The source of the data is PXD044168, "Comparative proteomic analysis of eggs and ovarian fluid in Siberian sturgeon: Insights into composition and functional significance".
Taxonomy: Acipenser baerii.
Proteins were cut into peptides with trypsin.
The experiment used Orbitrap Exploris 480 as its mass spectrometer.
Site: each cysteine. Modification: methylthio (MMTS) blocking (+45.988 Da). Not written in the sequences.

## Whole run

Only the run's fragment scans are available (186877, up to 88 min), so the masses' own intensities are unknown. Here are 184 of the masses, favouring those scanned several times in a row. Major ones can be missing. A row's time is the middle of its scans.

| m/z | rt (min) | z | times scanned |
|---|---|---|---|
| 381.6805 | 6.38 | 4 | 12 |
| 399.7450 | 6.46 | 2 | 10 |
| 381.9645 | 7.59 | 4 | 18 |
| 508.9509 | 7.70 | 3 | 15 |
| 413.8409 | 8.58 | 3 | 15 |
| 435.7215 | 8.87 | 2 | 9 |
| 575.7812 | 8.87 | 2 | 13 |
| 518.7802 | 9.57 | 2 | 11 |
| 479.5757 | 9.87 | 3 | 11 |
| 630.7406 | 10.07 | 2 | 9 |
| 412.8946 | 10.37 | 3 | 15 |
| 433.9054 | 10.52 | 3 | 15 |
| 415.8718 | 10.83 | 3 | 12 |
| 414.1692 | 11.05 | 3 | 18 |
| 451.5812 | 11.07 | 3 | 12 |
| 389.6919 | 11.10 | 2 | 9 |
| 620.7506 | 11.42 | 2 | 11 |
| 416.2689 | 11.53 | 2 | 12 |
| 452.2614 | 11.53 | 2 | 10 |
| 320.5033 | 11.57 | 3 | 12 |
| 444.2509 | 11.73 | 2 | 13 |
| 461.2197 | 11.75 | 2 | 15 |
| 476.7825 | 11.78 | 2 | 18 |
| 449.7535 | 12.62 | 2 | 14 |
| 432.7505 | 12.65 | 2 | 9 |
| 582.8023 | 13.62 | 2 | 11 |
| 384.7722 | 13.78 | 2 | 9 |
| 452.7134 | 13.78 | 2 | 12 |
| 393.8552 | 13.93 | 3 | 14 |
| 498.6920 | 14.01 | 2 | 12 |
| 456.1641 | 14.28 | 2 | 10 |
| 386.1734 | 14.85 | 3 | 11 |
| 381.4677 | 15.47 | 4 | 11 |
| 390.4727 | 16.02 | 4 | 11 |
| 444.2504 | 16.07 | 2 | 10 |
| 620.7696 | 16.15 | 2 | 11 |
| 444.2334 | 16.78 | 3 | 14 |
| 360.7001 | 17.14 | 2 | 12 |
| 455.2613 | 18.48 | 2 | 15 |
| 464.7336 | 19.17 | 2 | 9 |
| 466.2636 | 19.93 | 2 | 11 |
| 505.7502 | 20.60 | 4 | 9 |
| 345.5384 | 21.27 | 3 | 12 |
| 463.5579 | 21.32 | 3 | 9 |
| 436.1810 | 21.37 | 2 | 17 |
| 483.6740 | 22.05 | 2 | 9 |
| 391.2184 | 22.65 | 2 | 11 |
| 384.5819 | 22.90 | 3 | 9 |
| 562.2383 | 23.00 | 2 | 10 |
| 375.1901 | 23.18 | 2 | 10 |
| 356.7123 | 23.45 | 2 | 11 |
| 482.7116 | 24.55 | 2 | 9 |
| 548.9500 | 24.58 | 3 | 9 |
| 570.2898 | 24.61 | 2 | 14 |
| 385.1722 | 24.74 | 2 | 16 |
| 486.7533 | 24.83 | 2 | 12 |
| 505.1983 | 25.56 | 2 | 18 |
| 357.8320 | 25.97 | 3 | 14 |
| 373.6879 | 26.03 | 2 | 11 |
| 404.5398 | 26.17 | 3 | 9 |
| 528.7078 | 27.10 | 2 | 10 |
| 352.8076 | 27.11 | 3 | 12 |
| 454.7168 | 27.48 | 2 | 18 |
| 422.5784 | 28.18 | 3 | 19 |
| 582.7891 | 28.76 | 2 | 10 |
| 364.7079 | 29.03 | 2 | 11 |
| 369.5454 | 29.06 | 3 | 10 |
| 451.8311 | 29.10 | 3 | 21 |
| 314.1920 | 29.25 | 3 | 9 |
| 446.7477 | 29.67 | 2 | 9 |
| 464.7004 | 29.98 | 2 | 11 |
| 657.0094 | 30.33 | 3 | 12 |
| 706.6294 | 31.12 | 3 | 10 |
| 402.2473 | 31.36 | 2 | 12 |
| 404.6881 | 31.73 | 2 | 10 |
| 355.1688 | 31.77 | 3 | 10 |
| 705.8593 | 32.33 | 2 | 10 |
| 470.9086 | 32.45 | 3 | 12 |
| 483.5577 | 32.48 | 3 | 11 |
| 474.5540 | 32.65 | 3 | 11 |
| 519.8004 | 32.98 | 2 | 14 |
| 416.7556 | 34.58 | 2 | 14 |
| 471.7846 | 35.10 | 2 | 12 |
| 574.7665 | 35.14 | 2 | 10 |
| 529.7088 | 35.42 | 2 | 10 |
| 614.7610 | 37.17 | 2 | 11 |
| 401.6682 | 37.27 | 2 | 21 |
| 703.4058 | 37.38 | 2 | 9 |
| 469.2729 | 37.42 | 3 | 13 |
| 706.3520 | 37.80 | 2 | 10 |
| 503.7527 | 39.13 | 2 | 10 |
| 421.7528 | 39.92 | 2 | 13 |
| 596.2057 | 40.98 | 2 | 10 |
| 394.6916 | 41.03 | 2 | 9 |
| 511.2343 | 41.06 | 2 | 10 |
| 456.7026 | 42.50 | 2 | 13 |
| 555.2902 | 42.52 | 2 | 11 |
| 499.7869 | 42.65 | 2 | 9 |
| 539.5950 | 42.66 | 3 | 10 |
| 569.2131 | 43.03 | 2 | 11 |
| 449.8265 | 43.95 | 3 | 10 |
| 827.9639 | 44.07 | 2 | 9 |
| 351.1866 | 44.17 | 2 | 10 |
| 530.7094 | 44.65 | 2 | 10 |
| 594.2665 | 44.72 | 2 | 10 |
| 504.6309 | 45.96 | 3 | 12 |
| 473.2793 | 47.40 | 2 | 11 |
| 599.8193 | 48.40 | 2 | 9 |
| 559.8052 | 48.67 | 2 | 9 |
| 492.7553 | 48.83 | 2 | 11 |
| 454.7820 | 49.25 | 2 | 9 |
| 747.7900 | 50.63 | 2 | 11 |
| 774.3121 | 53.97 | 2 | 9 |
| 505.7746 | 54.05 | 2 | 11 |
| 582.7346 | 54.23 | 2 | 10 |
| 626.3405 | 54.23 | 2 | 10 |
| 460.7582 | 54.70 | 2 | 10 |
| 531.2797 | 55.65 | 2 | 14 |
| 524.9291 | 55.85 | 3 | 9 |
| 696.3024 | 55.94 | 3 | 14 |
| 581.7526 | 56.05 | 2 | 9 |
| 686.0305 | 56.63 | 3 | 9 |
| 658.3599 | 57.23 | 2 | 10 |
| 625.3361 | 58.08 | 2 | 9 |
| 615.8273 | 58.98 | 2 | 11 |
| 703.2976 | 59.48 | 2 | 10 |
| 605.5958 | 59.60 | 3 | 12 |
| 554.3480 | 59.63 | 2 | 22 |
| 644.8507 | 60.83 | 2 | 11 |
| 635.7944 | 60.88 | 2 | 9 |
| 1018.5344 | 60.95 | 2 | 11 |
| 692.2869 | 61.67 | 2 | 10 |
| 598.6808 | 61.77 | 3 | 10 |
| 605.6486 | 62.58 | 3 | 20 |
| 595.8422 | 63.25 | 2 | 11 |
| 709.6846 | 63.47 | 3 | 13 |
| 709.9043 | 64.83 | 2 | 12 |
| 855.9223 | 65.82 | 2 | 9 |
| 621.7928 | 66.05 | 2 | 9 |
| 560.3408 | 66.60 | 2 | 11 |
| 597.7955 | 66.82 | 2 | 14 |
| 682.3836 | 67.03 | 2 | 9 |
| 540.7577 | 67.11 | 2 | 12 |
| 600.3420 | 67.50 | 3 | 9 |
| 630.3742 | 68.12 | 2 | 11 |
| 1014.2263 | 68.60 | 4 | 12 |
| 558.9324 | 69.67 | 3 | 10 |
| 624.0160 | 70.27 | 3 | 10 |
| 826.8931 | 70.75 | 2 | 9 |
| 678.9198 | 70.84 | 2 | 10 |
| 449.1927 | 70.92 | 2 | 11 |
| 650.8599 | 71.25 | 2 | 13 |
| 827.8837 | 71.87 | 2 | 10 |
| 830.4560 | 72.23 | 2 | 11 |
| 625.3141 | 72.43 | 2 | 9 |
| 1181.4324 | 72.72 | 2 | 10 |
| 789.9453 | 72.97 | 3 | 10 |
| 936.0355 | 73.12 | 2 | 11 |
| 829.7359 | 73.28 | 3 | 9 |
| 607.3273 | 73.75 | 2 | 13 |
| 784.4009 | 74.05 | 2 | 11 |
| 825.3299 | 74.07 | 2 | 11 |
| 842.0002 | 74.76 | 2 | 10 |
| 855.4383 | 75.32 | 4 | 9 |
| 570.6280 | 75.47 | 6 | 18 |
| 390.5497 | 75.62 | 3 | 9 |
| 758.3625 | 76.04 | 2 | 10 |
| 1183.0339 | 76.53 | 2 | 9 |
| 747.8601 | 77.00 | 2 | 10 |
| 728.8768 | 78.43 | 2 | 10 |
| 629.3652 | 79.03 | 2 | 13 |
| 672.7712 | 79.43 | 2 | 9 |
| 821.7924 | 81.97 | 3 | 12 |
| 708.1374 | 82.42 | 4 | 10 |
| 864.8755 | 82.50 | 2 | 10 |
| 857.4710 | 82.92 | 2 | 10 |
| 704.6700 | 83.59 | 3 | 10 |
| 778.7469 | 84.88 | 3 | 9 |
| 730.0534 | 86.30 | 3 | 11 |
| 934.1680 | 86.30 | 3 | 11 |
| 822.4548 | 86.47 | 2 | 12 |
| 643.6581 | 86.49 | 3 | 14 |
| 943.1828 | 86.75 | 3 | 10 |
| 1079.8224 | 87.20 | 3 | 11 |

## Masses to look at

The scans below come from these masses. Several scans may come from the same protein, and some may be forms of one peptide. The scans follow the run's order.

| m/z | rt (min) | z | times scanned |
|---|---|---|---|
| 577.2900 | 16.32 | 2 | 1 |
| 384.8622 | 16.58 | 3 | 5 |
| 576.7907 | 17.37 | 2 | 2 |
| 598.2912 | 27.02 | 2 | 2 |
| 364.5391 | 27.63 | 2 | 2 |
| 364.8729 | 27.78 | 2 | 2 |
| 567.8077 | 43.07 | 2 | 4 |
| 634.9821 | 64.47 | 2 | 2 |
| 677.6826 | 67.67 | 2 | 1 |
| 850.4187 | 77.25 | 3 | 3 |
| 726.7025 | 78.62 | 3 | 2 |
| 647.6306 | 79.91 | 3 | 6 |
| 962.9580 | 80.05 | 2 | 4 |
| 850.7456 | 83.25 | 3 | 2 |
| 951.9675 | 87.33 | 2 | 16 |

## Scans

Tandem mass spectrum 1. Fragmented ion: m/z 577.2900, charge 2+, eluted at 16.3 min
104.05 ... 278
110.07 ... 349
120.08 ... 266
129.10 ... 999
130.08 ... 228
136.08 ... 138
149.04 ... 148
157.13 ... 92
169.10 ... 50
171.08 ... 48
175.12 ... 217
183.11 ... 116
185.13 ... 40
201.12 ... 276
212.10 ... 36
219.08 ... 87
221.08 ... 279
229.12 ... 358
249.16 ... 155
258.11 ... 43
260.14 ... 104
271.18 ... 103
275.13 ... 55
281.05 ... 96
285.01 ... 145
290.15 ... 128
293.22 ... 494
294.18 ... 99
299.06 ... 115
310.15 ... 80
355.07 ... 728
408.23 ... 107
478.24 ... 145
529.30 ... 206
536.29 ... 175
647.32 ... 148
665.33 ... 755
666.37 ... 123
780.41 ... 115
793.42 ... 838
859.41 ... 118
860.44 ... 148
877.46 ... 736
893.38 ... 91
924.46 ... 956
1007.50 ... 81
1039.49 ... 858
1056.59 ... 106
Fragment annotation: 294.18 = y2 +FK, 408.23 = y3 +N, 536.29 = y4 +Q, 665.33 = y5 +E, 793.42 = y6 +K, 924.46 = y7 +M, 1039.49 = y8 +D, 229.12 = b2 +ID, 859.41 = b7, 129.10 = y1-H2O, 130.08 = y1-NH3, 647.32 = y5-H2O, 201.12 = a2, 258.11 = EQ internal, 260.14 = MK internal, 104.05 = immonium M, 120.08 = immonium F
Best candidate: IDMKEQNFK isolated at M+1, 0.99
Source protein: Vitellogenin-like (AOXY_G13922, A0AAD8G1Q3, Acipenser oxyrinchus)

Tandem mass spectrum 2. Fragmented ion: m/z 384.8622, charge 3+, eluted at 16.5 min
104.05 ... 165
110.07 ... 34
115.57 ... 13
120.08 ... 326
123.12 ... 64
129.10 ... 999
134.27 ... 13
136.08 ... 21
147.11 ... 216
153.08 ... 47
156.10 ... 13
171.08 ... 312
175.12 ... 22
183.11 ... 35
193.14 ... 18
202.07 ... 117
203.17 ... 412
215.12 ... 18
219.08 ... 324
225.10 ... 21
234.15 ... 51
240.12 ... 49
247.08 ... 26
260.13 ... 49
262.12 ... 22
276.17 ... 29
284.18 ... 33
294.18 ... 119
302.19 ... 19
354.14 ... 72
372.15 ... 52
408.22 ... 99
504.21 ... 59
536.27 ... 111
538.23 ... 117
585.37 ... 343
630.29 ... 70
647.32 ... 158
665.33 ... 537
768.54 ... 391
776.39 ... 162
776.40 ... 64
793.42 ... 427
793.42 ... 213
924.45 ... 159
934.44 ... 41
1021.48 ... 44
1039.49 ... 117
Fragment annotation: 147.11 = y1 +K, 294.18 = y2 +F, 408.22 = y3 +N, 665.33 = y5 +EQ, 793.42 = y6 +K, 924.45 = y7 +M, 1039.49 = y8 +D, 129.10 = y1-H2O, 276.17 = y2-H2O, 647.32 = y5-H2O, 776.39 = y6-NH3, 1021.48 = y8-H2O, 354.14 = EQN-H2O internal, 372.15 = EQN internal, 504.21 = DMKE internal, 104.05 = immonium M, 120.08 = immonium F
Best candidate: IDMKEQNFK, 0.99
Source protein: Vitellogenin-like (AOXY_G13922, A0AAD8G1Q3, Acipenser oxyrinchus)

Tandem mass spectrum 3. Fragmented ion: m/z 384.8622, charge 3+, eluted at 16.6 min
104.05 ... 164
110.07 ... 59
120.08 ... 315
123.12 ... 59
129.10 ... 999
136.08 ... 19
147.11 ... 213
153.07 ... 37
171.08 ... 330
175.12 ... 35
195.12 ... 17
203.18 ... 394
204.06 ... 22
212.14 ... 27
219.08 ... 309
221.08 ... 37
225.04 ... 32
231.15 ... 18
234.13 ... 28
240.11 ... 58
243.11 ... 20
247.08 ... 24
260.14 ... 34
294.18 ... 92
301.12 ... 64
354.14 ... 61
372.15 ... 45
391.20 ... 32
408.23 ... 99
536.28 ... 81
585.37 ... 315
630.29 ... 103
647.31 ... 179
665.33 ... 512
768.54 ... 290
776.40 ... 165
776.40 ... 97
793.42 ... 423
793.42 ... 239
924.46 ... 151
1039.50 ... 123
The same precursor as scan 2 and at about the same time. Recurring here: scan 2's y1, y2, y3, y5, y6, y7 and y8.
Fragment annotation: 147.11 = y1 +K, 294.18 = y2 +F, 408.23 = y3 +N, 536.28 = y4 +Q, 665.33 = y5 +E, 793.42 = y6 +K, 924.46 = y7 +M, 1039.50 = y8 +D, 129.10 = y1-H2O, 391.20 = y3-NH3, 647.31 = y5-H2O, 776.40 = y6-NH3, 219.08 = DM-CO internal, 247.08 = DM internal, 260.14 = MK internal, 354.14 = EQN-H2O internal, 372.15 = EQN internal, 104.05 = immonium M, 120.08 = immonium F
Best candidate: IDMKEQNFK, 0.99
Source protein: Vitellogenin-like (AOXY_G13922, A0AAD8G1Q3, Acipenser oxyrinchus)

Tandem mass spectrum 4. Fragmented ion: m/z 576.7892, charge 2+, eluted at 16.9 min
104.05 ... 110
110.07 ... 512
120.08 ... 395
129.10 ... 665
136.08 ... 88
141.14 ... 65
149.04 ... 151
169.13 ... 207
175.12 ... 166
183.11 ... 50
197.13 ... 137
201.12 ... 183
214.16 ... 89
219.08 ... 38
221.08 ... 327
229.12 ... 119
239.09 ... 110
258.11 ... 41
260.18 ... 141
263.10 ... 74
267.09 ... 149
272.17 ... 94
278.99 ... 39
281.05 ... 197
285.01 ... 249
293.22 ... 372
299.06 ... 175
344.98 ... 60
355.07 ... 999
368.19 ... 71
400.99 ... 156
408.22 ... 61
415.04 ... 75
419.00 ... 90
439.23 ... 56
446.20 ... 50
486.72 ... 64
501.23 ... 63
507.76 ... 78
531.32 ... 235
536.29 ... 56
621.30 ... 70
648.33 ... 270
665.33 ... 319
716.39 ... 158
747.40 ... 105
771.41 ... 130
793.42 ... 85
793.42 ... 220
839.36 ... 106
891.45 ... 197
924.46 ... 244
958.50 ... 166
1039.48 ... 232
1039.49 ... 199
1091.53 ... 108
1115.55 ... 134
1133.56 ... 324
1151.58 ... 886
Same neutral mass as scan 2, at another charge and at about the same time. Shared peaks include scan 2's y3, y5, y6, y7 and y8.
Fragment annotation: 408.22 = y3 +NFK, 536.29 = y4 +Q, 665.33 = y5 +E, 793.42 = y6 +K, 924.46 = y7 +M, 1039.49 = y8 +D, 229.12 = b2 +ID, 129.10 = y1-H2O, 201.12 = a2, 104.05 = immonium M, 120.08 = immonium F
Best candidate: IDMKEQNFK, 0.99
Source protein: Vitellogenin-like (AOXY_G13922, A0AAD8G1Q3, Acipenser oxyrinchus)

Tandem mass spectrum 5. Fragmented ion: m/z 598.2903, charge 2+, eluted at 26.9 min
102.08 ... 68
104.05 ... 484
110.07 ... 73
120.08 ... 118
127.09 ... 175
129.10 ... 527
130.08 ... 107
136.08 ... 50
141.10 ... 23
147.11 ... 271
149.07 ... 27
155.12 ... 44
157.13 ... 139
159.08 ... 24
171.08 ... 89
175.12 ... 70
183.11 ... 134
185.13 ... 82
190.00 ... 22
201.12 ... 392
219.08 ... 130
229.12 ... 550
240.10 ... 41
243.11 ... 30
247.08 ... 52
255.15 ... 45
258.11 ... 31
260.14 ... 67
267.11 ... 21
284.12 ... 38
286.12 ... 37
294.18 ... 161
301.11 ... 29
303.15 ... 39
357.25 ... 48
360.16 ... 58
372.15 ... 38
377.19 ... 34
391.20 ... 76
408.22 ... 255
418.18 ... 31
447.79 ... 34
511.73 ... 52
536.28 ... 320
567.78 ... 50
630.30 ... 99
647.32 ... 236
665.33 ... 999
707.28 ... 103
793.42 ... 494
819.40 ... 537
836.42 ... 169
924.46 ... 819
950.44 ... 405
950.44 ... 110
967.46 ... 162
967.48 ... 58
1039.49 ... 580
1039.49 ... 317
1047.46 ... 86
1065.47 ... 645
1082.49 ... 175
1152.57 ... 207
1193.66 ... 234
Compared with scan 2, this peptide measures about 43.00 Da heavier. The peaks in common include that scan's y1, y2, y3 and y5. Moved by the same mass: that scan's y6 to 836.42, y7 to 967.46, y8 to 1082.49.
Fragment annotation: 147.11 = y1 +K, 294.18 = y2 +F, 408.22 = y3 +N, 536.28 = y4 +Q, 665.33 = y5 +E, 836.42 = y6 +K(carb), 967.46 = y7 +M, 1082.49 = y8 +D, 229.12 = b2 +ID, 360.16 = b3 +M, 129.10 = y1-H2O, 391.20 = y3-NH3, 647.32 = y5-H2O, 819.40 = y6-NH3, 950.44 = y7-NH3, 1065.47 = y8-NH3, 201.12 = a2, 219.08 = DM-CO internal, 240.10 = EQ-H2O internal, 243.11 = QN internal, 247.08 = DM internal, 258.11 = EQ internal, 303.15 = MK(carb) internal, 372.15 = EQN internal, 418.18 = DMK(carb) internal, 104.05 = immonium M, 120.08 = immonium F
Best candidate: IDMK(carb)EQNFK, 0.90
Source protein: Vitellogenin-like (AOXY_G13922, A0AAD8G1Q3, Acipenser oxyrinchus)

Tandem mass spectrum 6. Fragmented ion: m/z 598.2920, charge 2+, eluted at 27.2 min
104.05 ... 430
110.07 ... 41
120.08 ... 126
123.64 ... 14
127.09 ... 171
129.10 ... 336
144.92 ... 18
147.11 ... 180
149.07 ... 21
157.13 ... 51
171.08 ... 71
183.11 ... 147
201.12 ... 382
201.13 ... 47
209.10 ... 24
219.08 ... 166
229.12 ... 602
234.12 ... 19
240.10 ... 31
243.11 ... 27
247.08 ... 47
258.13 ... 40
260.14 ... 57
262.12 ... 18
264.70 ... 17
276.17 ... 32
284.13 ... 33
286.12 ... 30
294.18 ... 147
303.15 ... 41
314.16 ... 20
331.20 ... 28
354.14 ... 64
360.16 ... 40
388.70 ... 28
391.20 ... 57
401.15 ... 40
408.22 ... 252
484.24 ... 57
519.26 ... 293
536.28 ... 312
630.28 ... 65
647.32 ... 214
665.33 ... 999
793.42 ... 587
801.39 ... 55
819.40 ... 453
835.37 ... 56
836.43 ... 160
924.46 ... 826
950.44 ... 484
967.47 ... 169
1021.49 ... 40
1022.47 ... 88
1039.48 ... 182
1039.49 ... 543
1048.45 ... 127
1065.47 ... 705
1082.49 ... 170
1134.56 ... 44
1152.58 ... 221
Same precursor as scan 5 and at about the same time. Recurring here: scan 5's y1, y2, y3, y4, y5, y6, y7 and y8.
Fragment annotation: 147.11 = y1 +K, 294.18 = y2 +F, 408.22 = y3 +N, 536.28 = y4 +Q, 665.33 = y5 +E, 836.43 = y6 +K(carb), 967.47 = y7 +M, 484.24 = y7 2+, 1082.49 = y8 +D, 229.12 = b2 +ID, 360.16 = b3 +M, 129.10 = y1-H2O, 276.17 = y2-H2O, 391.20 = y3-NH3, 519.26 = y4-NH3, 647.32 = y5-H2O, 819.40 = y6-NH3, 950.44 = y7-NH3, 1065.47 = y8-NH3, 201.12 = a2, 219.08 = DM-CO internal, 234.12 = NF-CO internal, 247.08 = DM internal, 262.12 = NF internal, 303.15 = MK(carb) internal, 104.05 = immonium M, 120.08 = immonium F
Best candidate: IDMK(carb)EQNFK, 0.90
Source protein: Vitellogenin-like (AOXY_G13922, A0AAD8G1Q3, Acipenser oxyrinchus)

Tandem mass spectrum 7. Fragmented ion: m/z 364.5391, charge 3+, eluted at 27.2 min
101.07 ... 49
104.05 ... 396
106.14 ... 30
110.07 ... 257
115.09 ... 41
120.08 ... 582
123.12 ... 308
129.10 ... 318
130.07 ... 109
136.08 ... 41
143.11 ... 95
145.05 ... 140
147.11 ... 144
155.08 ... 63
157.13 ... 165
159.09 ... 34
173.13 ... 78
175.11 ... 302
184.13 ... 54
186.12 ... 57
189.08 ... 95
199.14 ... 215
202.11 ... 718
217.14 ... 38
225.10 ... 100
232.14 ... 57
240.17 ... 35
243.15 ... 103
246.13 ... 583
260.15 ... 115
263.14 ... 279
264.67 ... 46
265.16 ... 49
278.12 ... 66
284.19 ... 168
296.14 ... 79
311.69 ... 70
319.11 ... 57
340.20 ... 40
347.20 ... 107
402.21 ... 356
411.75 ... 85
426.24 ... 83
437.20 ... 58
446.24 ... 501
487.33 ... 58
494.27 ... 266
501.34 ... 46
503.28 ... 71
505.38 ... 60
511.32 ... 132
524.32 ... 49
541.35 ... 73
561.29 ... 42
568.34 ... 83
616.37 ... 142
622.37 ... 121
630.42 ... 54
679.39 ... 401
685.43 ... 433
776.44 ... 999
Fragment annotation: 347.20 = y3 +TAR, 494.27 = y4 +F, 622.37 = y5 +K, 311.69 = y5 2+, 679.39 = y6 +G, 340.20 = y6 2+, 776.44 = y7 +P, 104.05 = immonium M, 120.08 = immonium F
Best candidate: MAIPGKFTAR, 0.85
Source protein: Vitellogenin-like (AOXY_G13922, A0AAD8G1Q3, Acipenser oxyrinchus)

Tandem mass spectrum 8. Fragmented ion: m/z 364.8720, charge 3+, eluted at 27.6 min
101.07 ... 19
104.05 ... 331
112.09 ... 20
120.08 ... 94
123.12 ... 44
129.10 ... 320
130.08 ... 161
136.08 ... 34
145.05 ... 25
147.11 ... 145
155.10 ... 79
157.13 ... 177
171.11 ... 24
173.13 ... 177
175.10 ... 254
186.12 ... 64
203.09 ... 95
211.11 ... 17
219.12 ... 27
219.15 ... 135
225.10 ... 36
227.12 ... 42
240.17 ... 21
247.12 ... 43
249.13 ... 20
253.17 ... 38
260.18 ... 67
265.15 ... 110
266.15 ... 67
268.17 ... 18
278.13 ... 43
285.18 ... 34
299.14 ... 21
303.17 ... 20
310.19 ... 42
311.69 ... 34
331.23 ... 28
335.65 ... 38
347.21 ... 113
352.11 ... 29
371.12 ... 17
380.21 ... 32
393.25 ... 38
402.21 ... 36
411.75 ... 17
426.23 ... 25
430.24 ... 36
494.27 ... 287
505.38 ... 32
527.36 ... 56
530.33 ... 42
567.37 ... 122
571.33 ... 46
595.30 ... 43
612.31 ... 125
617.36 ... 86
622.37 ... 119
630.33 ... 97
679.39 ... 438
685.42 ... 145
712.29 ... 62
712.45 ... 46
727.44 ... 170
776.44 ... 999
Fragment annotation: 347.21 = y3 +TAR, 494.27 = y4 +F, 622.37 = y5 +K, 311.69 = y5 2+, 679.39 = y6 +G, 776.44 = y7 +P, 203.09 = b2 +MA, 303.17 = y5-NH3 2+, 380.21 = y7-NH3 2+, 186.12 = GK internal, 249.13 = FT internal, 430.24 = PGKF internal, 104.05 = immonium M, 112.09 = immonium R-NH3, 120.08 = immonium F
Best candidate: MAIPGKFTAR isolated at M+1, 0.99
Source protein: Vitellogenin-like (AOXY_G13922, A0AAD8G1Q3, Acipenser oxyrinchus)

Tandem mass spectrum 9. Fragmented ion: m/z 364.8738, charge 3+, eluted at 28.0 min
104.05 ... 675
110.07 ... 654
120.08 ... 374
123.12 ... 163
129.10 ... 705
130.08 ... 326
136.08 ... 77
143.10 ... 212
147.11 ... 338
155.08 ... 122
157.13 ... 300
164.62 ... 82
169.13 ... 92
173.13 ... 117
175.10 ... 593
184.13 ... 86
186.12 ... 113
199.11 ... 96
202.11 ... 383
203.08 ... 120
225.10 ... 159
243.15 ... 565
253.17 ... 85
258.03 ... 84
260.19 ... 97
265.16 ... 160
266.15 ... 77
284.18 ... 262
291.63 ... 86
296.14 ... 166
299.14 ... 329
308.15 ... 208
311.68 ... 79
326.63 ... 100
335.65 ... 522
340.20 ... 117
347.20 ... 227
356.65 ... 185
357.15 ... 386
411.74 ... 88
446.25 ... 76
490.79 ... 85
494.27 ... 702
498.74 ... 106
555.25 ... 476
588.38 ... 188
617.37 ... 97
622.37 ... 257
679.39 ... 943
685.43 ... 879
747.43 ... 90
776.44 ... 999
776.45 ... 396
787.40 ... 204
Fragment annotation: 347.20 = y3 +TAR, 494.27 = y4 +F, 622.37 = y5 +K, 311.68 = y5 2+, 679.39 = y6 +G, 340.20 = y6 2+, 776.44 = y7 +P, 104.05 = immonium M, 120.08 = immonium F
Best candidate: MAIPGKFTAR isolated at M+1, 0.99
Source protein: Vitellogenin-like (AOXY_G13922, A0AAD8G1Q3, Acipenser oxyrinchus)

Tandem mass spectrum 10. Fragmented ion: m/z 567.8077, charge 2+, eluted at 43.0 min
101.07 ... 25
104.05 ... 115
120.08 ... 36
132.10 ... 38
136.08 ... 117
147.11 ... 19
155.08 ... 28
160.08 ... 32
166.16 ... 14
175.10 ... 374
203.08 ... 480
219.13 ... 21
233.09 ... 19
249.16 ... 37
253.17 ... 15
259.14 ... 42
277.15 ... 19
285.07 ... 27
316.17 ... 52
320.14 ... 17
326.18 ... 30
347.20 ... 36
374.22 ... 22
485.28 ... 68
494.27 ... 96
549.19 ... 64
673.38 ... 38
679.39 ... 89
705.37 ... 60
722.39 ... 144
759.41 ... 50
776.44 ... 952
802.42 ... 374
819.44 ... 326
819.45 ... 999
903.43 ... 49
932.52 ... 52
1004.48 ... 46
Relative to scan 7, the neutral mass is about 43.01 Da heavier. The peaks in common include scan 7's y3 and y4. Moved by the same mass: scan 7's y6 to 722.39, y7 to 819.45.
Fragment annotation: 347.20 = y3 +TAR, 494.27 = y4 +F, 722.39 = y6 +GK(carb), 819.45 = y7 +P, 203.08 = b2 +MA, 316.17 = b3 +I, 705.37 = y6-NH3, 802.42 = y7-NH3, 155.08 = PG internal, 326.18 = PGK(carb) internal, 104.05 = immonium M, 120.08 = immonium F
Best candidate: MAIPGK(carb)FTAR, 0.90
Source protein: Vitellogenin-like (AOXY_G13922, A0AAD8G1Q3, Acipenser oxyrinchus)

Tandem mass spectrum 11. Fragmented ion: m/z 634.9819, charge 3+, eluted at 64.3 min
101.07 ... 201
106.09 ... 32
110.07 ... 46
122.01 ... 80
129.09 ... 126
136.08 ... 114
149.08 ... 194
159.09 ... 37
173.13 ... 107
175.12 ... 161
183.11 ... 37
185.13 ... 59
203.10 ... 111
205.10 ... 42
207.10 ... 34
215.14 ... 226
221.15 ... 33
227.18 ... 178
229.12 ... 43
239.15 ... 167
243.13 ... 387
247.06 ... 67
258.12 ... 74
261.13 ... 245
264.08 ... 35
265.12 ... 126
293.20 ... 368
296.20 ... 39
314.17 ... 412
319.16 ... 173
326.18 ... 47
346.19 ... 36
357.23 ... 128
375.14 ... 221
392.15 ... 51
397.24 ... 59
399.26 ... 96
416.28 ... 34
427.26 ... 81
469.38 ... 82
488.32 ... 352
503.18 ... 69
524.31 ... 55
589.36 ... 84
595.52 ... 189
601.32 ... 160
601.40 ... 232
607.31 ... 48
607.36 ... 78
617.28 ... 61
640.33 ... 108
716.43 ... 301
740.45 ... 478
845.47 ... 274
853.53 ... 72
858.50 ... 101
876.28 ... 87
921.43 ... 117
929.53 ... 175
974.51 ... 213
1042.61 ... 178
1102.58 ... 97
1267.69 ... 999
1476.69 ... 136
Fragment annotation: 175.12 = y1 +R, 488.32 = y4 +LSL, 601.40 = y5 +L, 716.43 = y6 +D, 845.47 = y7 +E, 974.51 = y8 +E, 1102.58 = y9 +Q, 1476.69 = y12 +PCQ, 243.13 = b2 +LE, 314.17 = b3 +A, 427.26 = b4 +L, 524.31 = b5 +P, 357.23 = y3-H2O, 607.31 = y10-NH3 2+, 215.14 = a2, 399.26 = a4, 503.18 = PCQQ internal
Best candidate: LEALPCQQEEDLLSLR, 0.99
Source protein: Vitellogenin-like (AOXY_G13922, A0AAD8G1Q3, Acipenser oxyrinchus)

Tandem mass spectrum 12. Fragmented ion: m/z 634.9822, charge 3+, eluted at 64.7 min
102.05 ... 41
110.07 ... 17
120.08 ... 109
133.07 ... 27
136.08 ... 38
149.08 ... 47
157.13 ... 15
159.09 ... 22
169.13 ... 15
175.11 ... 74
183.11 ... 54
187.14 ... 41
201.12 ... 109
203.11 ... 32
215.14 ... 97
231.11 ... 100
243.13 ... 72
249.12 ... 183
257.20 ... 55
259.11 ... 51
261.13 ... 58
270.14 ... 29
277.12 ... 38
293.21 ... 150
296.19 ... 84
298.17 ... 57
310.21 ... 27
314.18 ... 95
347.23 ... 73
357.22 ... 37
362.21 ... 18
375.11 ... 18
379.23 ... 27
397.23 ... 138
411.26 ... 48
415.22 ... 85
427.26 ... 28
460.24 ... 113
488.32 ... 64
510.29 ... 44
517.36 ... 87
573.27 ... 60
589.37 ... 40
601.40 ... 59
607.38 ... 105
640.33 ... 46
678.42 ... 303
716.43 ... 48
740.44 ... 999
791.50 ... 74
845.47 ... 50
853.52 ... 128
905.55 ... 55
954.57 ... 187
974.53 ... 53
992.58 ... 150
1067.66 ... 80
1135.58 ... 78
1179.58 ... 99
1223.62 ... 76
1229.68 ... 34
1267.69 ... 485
The same precursor as scan 11 and at about the same time. Recurring here: that scan's b2, b3, b4, y4, y5, y6, y7 and y8.
Fragment annotation: 488.32 = y4, 601.40 = y5 +L, 716.43 = y6 +D, 845.47 = y7 +E, 974.53 = y8 +E, 243.13 = b2 +LE, 314.18 = b3 +A, 427.26 = b4 +L, 357.22 = y3-H2O, 215.14 = a2
Best candidate: LEALPCQQEEDLLSLR, 0.90
Source protein: Vitellogenin-like (AOXY_G13922, A0AAD8G1Q3, Acipenser oxyrinchus)

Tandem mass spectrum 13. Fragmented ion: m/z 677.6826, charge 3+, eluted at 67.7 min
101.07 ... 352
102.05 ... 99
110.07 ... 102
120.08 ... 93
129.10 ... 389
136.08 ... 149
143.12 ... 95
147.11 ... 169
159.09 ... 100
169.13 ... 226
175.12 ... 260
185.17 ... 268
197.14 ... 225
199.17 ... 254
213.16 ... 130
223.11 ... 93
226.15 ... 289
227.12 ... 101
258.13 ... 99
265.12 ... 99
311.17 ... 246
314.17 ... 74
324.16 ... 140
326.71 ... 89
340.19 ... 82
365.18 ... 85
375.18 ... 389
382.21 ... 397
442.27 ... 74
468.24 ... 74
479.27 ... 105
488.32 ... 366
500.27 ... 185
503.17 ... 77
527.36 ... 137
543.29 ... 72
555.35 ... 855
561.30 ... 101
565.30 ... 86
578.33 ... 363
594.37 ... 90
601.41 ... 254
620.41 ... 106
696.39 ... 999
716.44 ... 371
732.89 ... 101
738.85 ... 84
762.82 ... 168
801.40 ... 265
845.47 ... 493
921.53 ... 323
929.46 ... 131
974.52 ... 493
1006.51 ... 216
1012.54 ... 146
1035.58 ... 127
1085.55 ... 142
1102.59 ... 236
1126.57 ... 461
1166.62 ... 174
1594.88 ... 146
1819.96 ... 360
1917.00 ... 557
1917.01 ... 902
Relative to scan 12, this peptide measures about 128.10 Da heavier. Shared peaks include scan 12's y4, y5, y6, y7 and y8. Moved by the same mass: that scan's b3 to 442.27 (b4 here).
Fragment annotation: 175.12 = y1 +R, 488.32 = y4 +LSL, 601.41 = y5 +L, 716.44 = y6 +D, 845.47 = y7 +E, 974.52 = y8 +E, 1102.59 = y9 +Q, 738.85 = y12 2+ +PCQ, 442.27 = b4, 555.35 = b5 +L, 326.71 = b6 2+ +P, 801.40 = b7 +C, 929.46 = b8 +Q, 1085.55 = y9-NH3, 527.36 = a5, 314.17 = LEA internal, 503.17 = PCQQ internal, 101.07 = immonium Q
Best candidate: KLEALPCQQEEDLLSLR, 0.99
Source protein: Vitellogenin-like (AOXY_G13922, A0AAD8G1Q3, Acipenser oxyrinchus)

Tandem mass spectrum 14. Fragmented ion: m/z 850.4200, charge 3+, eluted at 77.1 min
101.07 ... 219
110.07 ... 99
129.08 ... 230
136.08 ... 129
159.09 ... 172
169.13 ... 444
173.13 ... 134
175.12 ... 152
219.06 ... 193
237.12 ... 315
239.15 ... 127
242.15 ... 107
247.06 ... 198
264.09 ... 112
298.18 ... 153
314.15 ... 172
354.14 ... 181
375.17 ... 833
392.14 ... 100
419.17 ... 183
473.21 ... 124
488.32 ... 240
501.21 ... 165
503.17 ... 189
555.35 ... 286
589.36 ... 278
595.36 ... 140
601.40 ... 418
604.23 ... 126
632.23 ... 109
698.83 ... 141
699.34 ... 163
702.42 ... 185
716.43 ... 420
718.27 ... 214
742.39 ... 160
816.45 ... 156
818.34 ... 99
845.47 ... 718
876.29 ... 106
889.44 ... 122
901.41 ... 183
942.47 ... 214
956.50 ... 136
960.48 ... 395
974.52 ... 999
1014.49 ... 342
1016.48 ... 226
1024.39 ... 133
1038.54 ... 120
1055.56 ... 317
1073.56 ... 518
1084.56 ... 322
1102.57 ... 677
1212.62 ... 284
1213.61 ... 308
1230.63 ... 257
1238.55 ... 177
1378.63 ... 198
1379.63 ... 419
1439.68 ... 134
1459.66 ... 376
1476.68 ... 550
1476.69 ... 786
Relative to scan 13, this peptide measures about 518.21 Da heavier. Shared peaks include that scan's y1, y4, y5, y6, y7, y8 and y9. Shifted by that mass: scan 13's b4 to 960.48 (b8 here), b5 to 1073.56 (b9 here).
Fragment annotation: 175.12 = y1 +R, 488.32 = y4 +LSL, 601.40 = y5 +L, 716.43 = y6 +D, 845.47 = y7 +E, 974.52 = y8 +E, 1102.57 = y9 +Q, 1230.63 = y10 +Q, 1379.63 = y11 +C, 1476.69 = y12 +P, 889.44 = b7, 960.48 = b8 +A, 1073.56 = b9 +L, 956.50 = y8-H2O, 1084.56 = y9-H2O, 1212.62 = y10-H2O, 1213.61 = y10-NH3, 1459.66 = y12-NH3, 354.14 = b3-H2O, 501.21 = b4-H2O, 742.39 = b6-H2O, 942.47 = b8-H2O, 1055.56 = b9-H2O, 219.06 = PC-CO internal, 247.06 = PC internal, 503.17 = PCQQ internal, 101.07 = immonium Q
Best candidate: EQNFKLEALPCQQEEDLLSLR, 0.99
Source protein: Vitellogenin-like (AOXY_G13922, A0AAD8G1Q3, Acipenser oxyrinchus)

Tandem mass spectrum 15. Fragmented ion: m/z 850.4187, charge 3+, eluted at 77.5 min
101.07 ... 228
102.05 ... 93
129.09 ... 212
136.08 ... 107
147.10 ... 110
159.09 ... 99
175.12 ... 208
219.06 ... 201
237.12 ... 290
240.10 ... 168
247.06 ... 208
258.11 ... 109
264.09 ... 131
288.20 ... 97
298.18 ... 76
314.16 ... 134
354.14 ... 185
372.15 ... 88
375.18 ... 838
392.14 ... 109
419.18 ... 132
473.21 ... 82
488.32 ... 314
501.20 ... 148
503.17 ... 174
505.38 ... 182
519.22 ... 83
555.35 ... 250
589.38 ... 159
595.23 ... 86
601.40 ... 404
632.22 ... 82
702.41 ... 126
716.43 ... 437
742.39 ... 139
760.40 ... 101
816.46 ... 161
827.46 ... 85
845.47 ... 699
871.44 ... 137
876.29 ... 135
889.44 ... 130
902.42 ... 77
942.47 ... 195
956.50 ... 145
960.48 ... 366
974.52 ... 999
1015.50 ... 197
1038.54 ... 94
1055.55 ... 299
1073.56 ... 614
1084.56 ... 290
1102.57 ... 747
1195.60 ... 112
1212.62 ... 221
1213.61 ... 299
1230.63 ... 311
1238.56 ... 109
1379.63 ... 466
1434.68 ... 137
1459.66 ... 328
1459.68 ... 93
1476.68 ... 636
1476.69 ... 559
The same precursor as scan 14 and at about the same time. Recurring here: that scan's y5, y6, y7, y8, y9, y10, y11 and y12.
Fragment annotation: 175.12 = y1 +R, 288.20 = y2 +L, 488.32 = y4 +LS, 601.40 = y5 +L, 716.43 = y6 +D, 845.47 = y7 +E, 974.52 = y8 +E, 1102.57 = y9 +Q, 1230.63 = y10 +Q, 1379.63 = y11 +C, 1476.68 = y12 +P, 258.11 = b2 +EQ, 372.15 = b3 +N, 519.22 = b4 +F, 760.40 = b6 +KL, 889.44 = b7 +E, 960.48 = b8 +A, 1073.56 = b9 +L, 827.46 = y7-H2O, 956.50 = y8-H2O, 1084.56 = y9-H2O, 1212.62 = y10-H2O, 1213.61 = y10-NH3, 1459.66 = y12-NH3, 240.10 = b2-H2O, 354.14 = b3-H2O, 501.20 = b4-H2O, 742.39 = b6-H2O, 871.44 = b7-H2O, 942.47 = b8-H2O, 1055.55 = b9-H2O, 219.06 = PC-CO internal, 247.06 = PC internal, 503.17 = PCQQ internal, 632.22 = PCQQE internal, 101.07 = immonium Q
Best candidate: EQNFKLEALPCQQEEDLLSLR, 0.99
Source protein: Vitellogenin-like (AOXY_G13922, A0AAD8G1Q3, Acipenser oxyrinchus)

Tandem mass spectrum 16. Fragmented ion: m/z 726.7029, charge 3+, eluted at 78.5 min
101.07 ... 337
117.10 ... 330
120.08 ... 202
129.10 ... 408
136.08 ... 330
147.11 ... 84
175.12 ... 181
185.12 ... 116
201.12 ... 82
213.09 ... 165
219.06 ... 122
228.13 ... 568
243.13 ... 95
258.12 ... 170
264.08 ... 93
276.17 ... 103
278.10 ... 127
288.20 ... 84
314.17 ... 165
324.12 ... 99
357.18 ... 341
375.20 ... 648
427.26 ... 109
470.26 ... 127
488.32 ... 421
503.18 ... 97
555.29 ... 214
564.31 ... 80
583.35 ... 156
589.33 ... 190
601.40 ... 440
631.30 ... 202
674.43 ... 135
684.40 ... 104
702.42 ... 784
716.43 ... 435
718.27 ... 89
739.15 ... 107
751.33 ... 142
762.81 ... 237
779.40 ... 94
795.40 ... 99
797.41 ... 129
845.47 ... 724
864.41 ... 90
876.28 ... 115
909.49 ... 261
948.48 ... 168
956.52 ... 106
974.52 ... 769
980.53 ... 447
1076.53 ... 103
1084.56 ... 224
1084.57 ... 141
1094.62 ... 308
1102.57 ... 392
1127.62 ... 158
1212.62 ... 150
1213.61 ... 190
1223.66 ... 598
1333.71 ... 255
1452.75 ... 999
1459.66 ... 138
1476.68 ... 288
Against scan 13, this peptide measures about 147.06 Da heavier. The peaks in common include scan 13's y1, y4, y5, y6, y7, y8 and y9. Moved by the same mass: scan 13's b4 to 589.33 (b5 here), b5 to 702.42 (b6 here), b8 to 1076.53 (b9 here).
Fragment annotation: 175.12 = y1 +R, 288.20 = y2 +L, 488.32 = y4 +LS, 601.40 = y5 +L, 716.43 = y6 +D, 845.47 = y7 +E, 974.52 = y8 +E, 1102.57 = y9 +Q, 1476.68 = y12 +PCQ, 276.17 = b2 +FK, 589.33 = b5 +LEA, 702.42 = b6 +L, 1076.53 = b9 +PCQ, 956.52 = y8-H2O, 1084.56 = y9-H2O, 1212.62 = y10-H2O, 1213.61 = y10-NH3, 1459.66 = y12-NH3, 674.43 = a6, 314.17 = LEA internal, 427.26 = LEAL internal, 101.07 = immonium Q, 120.08 = immonium F
Best candidate: FKLEALPCQQEEDLLSLR, 0.99
Source protein: Vitellogenin-like (AOXY_G13922, A0AAD8G1Q3, Acipenser oxyrinchus)

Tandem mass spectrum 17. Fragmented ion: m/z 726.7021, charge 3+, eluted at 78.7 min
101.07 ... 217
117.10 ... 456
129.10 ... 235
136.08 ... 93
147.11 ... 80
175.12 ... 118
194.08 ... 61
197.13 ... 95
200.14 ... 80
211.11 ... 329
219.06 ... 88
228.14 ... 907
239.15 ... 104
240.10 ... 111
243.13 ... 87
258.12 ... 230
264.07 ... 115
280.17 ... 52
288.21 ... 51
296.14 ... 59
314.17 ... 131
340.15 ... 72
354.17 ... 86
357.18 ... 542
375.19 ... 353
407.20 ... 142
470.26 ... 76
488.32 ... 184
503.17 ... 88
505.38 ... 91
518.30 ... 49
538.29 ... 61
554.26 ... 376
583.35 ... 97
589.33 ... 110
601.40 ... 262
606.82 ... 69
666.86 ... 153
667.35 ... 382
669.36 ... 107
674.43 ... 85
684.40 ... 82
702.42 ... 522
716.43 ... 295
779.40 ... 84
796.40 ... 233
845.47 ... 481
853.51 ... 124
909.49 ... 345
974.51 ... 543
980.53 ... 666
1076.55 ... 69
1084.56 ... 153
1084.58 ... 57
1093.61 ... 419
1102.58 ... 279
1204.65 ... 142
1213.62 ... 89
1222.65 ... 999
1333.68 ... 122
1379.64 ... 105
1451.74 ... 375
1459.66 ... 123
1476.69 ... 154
The same precursor as scan 16 and at about the same time. Recurring here: that scan's y2, y4, y5, y6, y7, y8, y9 and y12.
Fragment annotation: 175.12 = y1 +R, 288.21 = y2 +L, 488.32 = y4 +LS, 601.40 = y5 +L, 716.43 = y6 +D, 845.47 = y7 +E, 974.51 = y8 +E, 1102.58 = y9 +Q, 1379.64 = y11 +CQ, 1476.69 = y12 +P, 518.30 = b4, 589.33 = b5 +A, 702.42 = b6 +L, 1084.56 = y9-H2O, 1213.62 = y10-NH3, 606.82 = y10-H2O 2+, 1459.66 = y12-NH3, 684.40 = b6-H2O, 674.43 = a6, 314.17 = LEA internal, 503.17 = PCQQ internal, 101.07 = immonium Q
Best candidate: FKLEALPCQQEEDLLSLR, 0.99
Source protein: Vitellogenin-like (AOXY_G13922, A0AAD8G1Q3, Acipenser oxyrinchus)

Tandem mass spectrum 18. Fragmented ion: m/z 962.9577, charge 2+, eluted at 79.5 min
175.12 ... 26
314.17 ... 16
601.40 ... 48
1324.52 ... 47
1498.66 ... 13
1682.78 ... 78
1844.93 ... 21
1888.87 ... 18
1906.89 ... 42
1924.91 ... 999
Fragment annotation: 175.12 = y1 +R, 601.40 = y5, 1498.66 = y12, 1682.78 = y14 +AL, 314.17 = b3 +LEA, 1324.52 = b11, 1924.91 = prec
Best candidate: LEALPCQQEEDLLSLR with a sodium ion in place of a proton (+21.982 Da) (unlocalised), 0.40
Source protein: Vitellogenin-like (AOXY_G13922, A0AAD8G1Q3, Acipenser oxyrinchus), if the peptide is right

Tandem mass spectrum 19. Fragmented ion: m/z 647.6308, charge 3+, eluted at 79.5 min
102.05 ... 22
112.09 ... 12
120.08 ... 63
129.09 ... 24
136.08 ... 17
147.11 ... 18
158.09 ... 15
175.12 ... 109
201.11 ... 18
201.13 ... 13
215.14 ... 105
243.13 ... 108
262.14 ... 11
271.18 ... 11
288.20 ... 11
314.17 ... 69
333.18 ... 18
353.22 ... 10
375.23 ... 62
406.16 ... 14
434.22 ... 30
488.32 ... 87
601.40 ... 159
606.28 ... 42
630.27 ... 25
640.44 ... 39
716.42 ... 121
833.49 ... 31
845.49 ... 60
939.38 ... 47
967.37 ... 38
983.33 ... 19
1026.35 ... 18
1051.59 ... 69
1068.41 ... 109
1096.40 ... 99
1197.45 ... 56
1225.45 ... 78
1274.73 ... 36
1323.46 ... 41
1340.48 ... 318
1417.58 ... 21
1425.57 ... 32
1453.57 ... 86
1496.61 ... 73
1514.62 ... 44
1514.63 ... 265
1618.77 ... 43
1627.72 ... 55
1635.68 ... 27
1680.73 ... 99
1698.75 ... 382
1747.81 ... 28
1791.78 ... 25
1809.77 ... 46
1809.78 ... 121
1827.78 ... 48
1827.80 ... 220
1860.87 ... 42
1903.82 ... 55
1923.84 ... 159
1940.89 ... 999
Against scan 12, this peptide measures about 37.95 Da heavier. The peaks in common include that scan's b2, b3, y4, y5 and y6.
Fragment annotation: 175.12 = y1 +R, 288.20 = y2 +L, 375.23 = y3 +S, 488.32 = y4 +L, 601.40 = y5 +L, 716.42 = y6 +D, 1417.58 = y11, 1514.63 = y12 +P, 1627.72 = y13 +L, 1698.75 = y14 +A, 1827.80 = y15 +E, 243.13 = b2 +LE, 314.17 = b3 +A, 1096.40 = b9, 1225.45 = b10 +E, 1340.48 = b11 +D, 1453.57 = b12 +L, 271.18 = y2-NH3, 1496.61 = y12-H2O, 1680.73 = y14-H2O, 1809.78 = y15-H2O, 1323.46 = b11-NH3, 1635.68 = b14-H2O, 215.14 = a2, 1068.41 = a9, 1197.45 = a10, 1425.57 = a12, 1940.89 = prec, 102.05 = immonium E, 112.09 = immonium R-NH3
Best candidate: LEALPCQQEEDLLSLR plus a calcium ion in place of two protons (+37.947 Da), site not determined, 0.90
Source protein: Vitellogenin-like (AOXY_G13922, A0AAD8G1Q3, Acipenser oxyrinchus)

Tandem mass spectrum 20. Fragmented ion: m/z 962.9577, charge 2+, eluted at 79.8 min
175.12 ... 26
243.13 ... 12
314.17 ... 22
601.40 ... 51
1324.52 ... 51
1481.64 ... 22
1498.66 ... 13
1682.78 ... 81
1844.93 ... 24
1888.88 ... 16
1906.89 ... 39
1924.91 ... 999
Fragment annotation: 175.12 = y1 +R, 601.40 = y5, 1498.66 = y12, 1682.78 = y14 +AL, 243.13 = b2 +LE, 314.17 = b3 +A, 1324.52 = b11, 1481.64 = y12-NH3, 1924.91 = prec
Best candidate: LEALPCQQEEDLLSLR with a sodium ion in place of a proton (+21.982 Da) (unlocalised), 0.40
Source protein: Vitellogenin-like (AOXY_G13922, A0AAD8G1Q3, Acipenser oxyrinchus), if the peptide is right

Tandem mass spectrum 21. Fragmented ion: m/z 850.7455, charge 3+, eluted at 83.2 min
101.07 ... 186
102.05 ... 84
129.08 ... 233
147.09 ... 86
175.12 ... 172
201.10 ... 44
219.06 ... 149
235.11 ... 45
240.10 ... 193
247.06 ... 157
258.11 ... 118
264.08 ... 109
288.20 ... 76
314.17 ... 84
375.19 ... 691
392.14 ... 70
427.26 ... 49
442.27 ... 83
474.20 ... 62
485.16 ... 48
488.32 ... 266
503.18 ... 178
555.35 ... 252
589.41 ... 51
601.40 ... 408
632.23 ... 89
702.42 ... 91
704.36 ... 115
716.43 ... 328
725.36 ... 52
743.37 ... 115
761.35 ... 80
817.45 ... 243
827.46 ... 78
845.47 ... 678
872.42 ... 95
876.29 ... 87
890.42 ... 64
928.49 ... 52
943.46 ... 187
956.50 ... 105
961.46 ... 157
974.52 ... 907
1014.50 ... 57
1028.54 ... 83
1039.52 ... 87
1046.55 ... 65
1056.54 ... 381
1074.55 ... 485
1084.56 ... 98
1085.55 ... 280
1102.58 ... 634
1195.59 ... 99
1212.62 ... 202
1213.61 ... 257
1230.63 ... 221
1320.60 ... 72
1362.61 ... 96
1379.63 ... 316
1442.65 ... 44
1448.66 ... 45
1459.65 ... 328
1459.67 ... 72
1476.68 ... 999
Compared with scan 14, the neutral mass is about 0.98 Da heavier. The peaks in common include scan 14's y5, y6, y7, y8, y9, y10, y11 and y12. Shifted by that mass: scan 14's b7 to 890.42, b8 to 961.46, b9 to 1074.55.
Fragment annotation: 175.12 = y1 +R, 288.20 = y2 +L, 488.32 = y4 +LS, 601.40 = y5 +L, 716.43 = y6 +D, 845.47 = y7 +E, 974.52 = y8 +E, 1102.58 = y9 +Q, 1230.63 = y10 +Q, 1379.63 = y11 +C, 1476.68 = y12 +P, 258.11 = b2 +EQ, 890.42 = b7, 961.46 = b8 +A, 1074.55 = b9 +L, 1320.60 = b11 +PC, 1448.66 = b12 +Q, 827.46 = y7-H2O, 956.50 = y8-H2O, 1084.56 = y9-H2O, 1085.55 = y9-NH3, 1212.62 = y10-H2O, 1213.61 = y10-NH3, 1362.61 = y11-NH3, 1459.65 = y12-NH3, 240.10 = b2-H2O, 503.18 = b4-NH3, 743.37 = b6-H2O, 872.42 = b7-H2O, 943.46 = b8-H2O, 1056.54 = b9-H2O, 102.05 = a1, 1046.55 = a9, 219.06 = PC-CO internal, 247.06 = PC internal, 427.26 = LEAL internal, 442.27 = KLEA internal, 101.07 = immonium Q
Best candidate: EQN(deam)FKLEALPCQQEEDLLSLR, 0.95
Source protein: Vitellogenin-like (AOXY_G13922, A0AAD8G1Q3, Acipenser oxyrinchus)

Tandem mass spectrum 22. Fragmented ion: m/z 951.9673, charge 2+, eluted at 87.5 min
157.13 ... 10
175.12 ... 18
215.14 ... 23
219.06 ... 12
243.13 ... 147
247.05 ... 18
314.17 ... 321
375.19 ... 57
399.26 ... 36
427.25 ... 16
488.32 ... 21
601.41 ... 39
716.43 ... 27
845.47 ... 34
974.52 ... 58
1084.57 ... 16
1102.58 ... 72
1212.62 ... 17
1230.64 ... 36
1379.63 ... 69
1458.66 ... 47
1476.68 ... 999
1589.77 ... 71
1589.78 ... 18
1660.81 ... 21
Same neutral mass as scan 11, at another charge, but 23 min later. Shared peaks include that scan's y1, y4, y5, y6, y7, y8, y9 and y12.
Fragment annotation: 175.12 = y1 +R, 488.32 = y4 +LSL, 601.41 = y5 +L, 716.43 = y6 +D, 845.47 = y7 +E, 974.52 = y8 +E, 1102.58 = y9 +Q, 1230.64 = y10 +Q, 1379.63 = y11 +C, 1476.68 = y12 +P, 1589.77 = y13 +L, 1660.81 = y14 +A, 243.13 = b2 +LE, 314.17 = b3 +A, 427.25 = b4 +L, 1084.57 = y9-H2O, 1212.62 = y10-H2O, 1458.66 = y12-H2O, 215.14 = a2, 399.26 = a4
Best candidate: LEALPCQQEEDLLSLR, 0.99
Source protein: Vitellogenin-like (AOXY_G13922, A0AAD8G1Q3, Acipenser oxyrinchus)

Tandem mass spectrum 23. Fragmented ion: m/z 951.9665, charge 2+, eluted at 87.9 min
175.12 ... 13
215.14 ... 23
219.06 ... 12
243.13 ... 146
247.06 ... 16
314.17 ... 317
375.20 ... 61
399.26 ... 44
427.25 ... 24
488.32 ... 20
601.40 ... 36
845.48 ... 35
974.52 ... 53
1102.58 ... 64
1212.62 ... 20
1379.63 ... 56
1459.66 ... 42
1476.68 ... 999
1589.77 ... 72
The same precursor as scan 22 and at about the same time. Recurring here: scan 22's y4, y5, y7, y8, y9, y11, y12 and y13.
Fragment annotation: 175.12 = y1 +R, 488.32 = y4 +LSL, 601.40 = y5 +L, 845.48 = y7 +ED, 974.52 = y8 +E, 1102.58 = y9 +Q, 1379.63 = y11 +CQ, 1476.68 = y12 +P, 1589.77 = y13 +L, 243.13 = b2 +LE, 314.17 = b3 +A, 1212.62 = y10-H2O, 1459.66 = y12-NH3, 215.14 = a2, 219.06 = PC-CO internal, 247.06 = PC internal
Best candidate: LEALPCQQEEDLLSLR, 0.99
Source protein: Vitellogenin-like (AOXY_G13922, A0AAD8G1Q3, Acipenser oxyrinchus)

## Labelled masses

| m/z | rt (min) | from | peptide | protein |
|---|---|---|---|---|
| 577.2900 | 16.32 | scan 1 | IDMKEQNFK isolated at M+1 | Vitellogenin-like (A0AAD8G1Q3) |
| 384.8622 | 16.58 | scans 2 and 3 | IDMKEQNFK | Vitellogenin-like (A0AAD8G1Q3) |
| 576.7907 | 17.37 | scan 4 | IDMKEQNFK | Vitellogenin-like (A0AAD8G1Q3) |
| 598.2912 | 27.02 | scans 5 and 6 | IDMK(carb)EQNFK | Vitellogenin-like (A0AAD8G1Q3) |
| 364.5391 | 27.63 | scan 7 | MAIPGKFTAR | Vitellogenin-like (A0AAD8G1Q3) |
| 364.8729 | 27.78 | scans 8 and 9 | MAIPGKFTAR isolated at M+1 | Vitellogenin-like (A0AAD8G1Q3) |
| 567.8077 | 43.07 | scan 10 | MAIPGK(carb)FTAR | Vitellogenin-like (A0AAD8G1Q3) |
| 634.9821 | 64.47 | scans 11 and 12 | LEALPCQQEEDLLSLR | Vitellogenin-like (A0AAD8G1Q3) |
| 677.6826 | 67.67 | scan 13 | KLEALPCQQEEDLLSLR | Vitellogenin-like (A0AAD8G1Q3) |
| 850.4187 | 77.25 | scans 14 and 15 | EQNFKLEALPCQQEEDLLSLR | Vitellogenin-like (A0AAD8G1Q3) |
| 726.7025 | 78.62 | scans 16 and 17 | FKLEALPCQQEEDLLSLR | Vitellogenin-like (A0AAD8G1Q3) |
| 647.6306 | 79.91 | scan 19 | LEALPCQQEEDLLSLR with a calcium ion in place of two protons (+37.947 Da); the site is not settled | Vitellogenin-like (A0AAD8G1Q3) |
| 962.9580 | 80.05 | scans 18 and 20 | LEALPCQQEEDLLSLR with a sodium ion in place of a proton (+21.982 Da) (unlocalised) (only a guess) | Vitellogenin-like (A0AAD8G1Q3), if the peptide is right |
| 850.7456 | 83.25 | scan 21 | EQN(deam)FKLEALPCQQEEDLLSLR | Vitellogenin-like (A0AAD8G1Q3) |
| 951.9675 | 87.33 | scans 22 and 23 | LEALPCQQEEDLLSLR | Vitellogenin-like (A0AAD8G1Q3) |

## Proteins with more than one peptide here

- Scans 1, 2, 3, 4, 5, 6, 7, 8, 9, 10, 11, 12, 13, 14, 15, 16, 17, 19, 21, 22 and 23: 6 peptides of Vitellogenin-like (AOXY_G13922, A0AAD8G1Q3, Acipenser oxyrinchus). These scans cover residues 874-908 of its 1749 residues. Scans 18 and 20 may belong here too.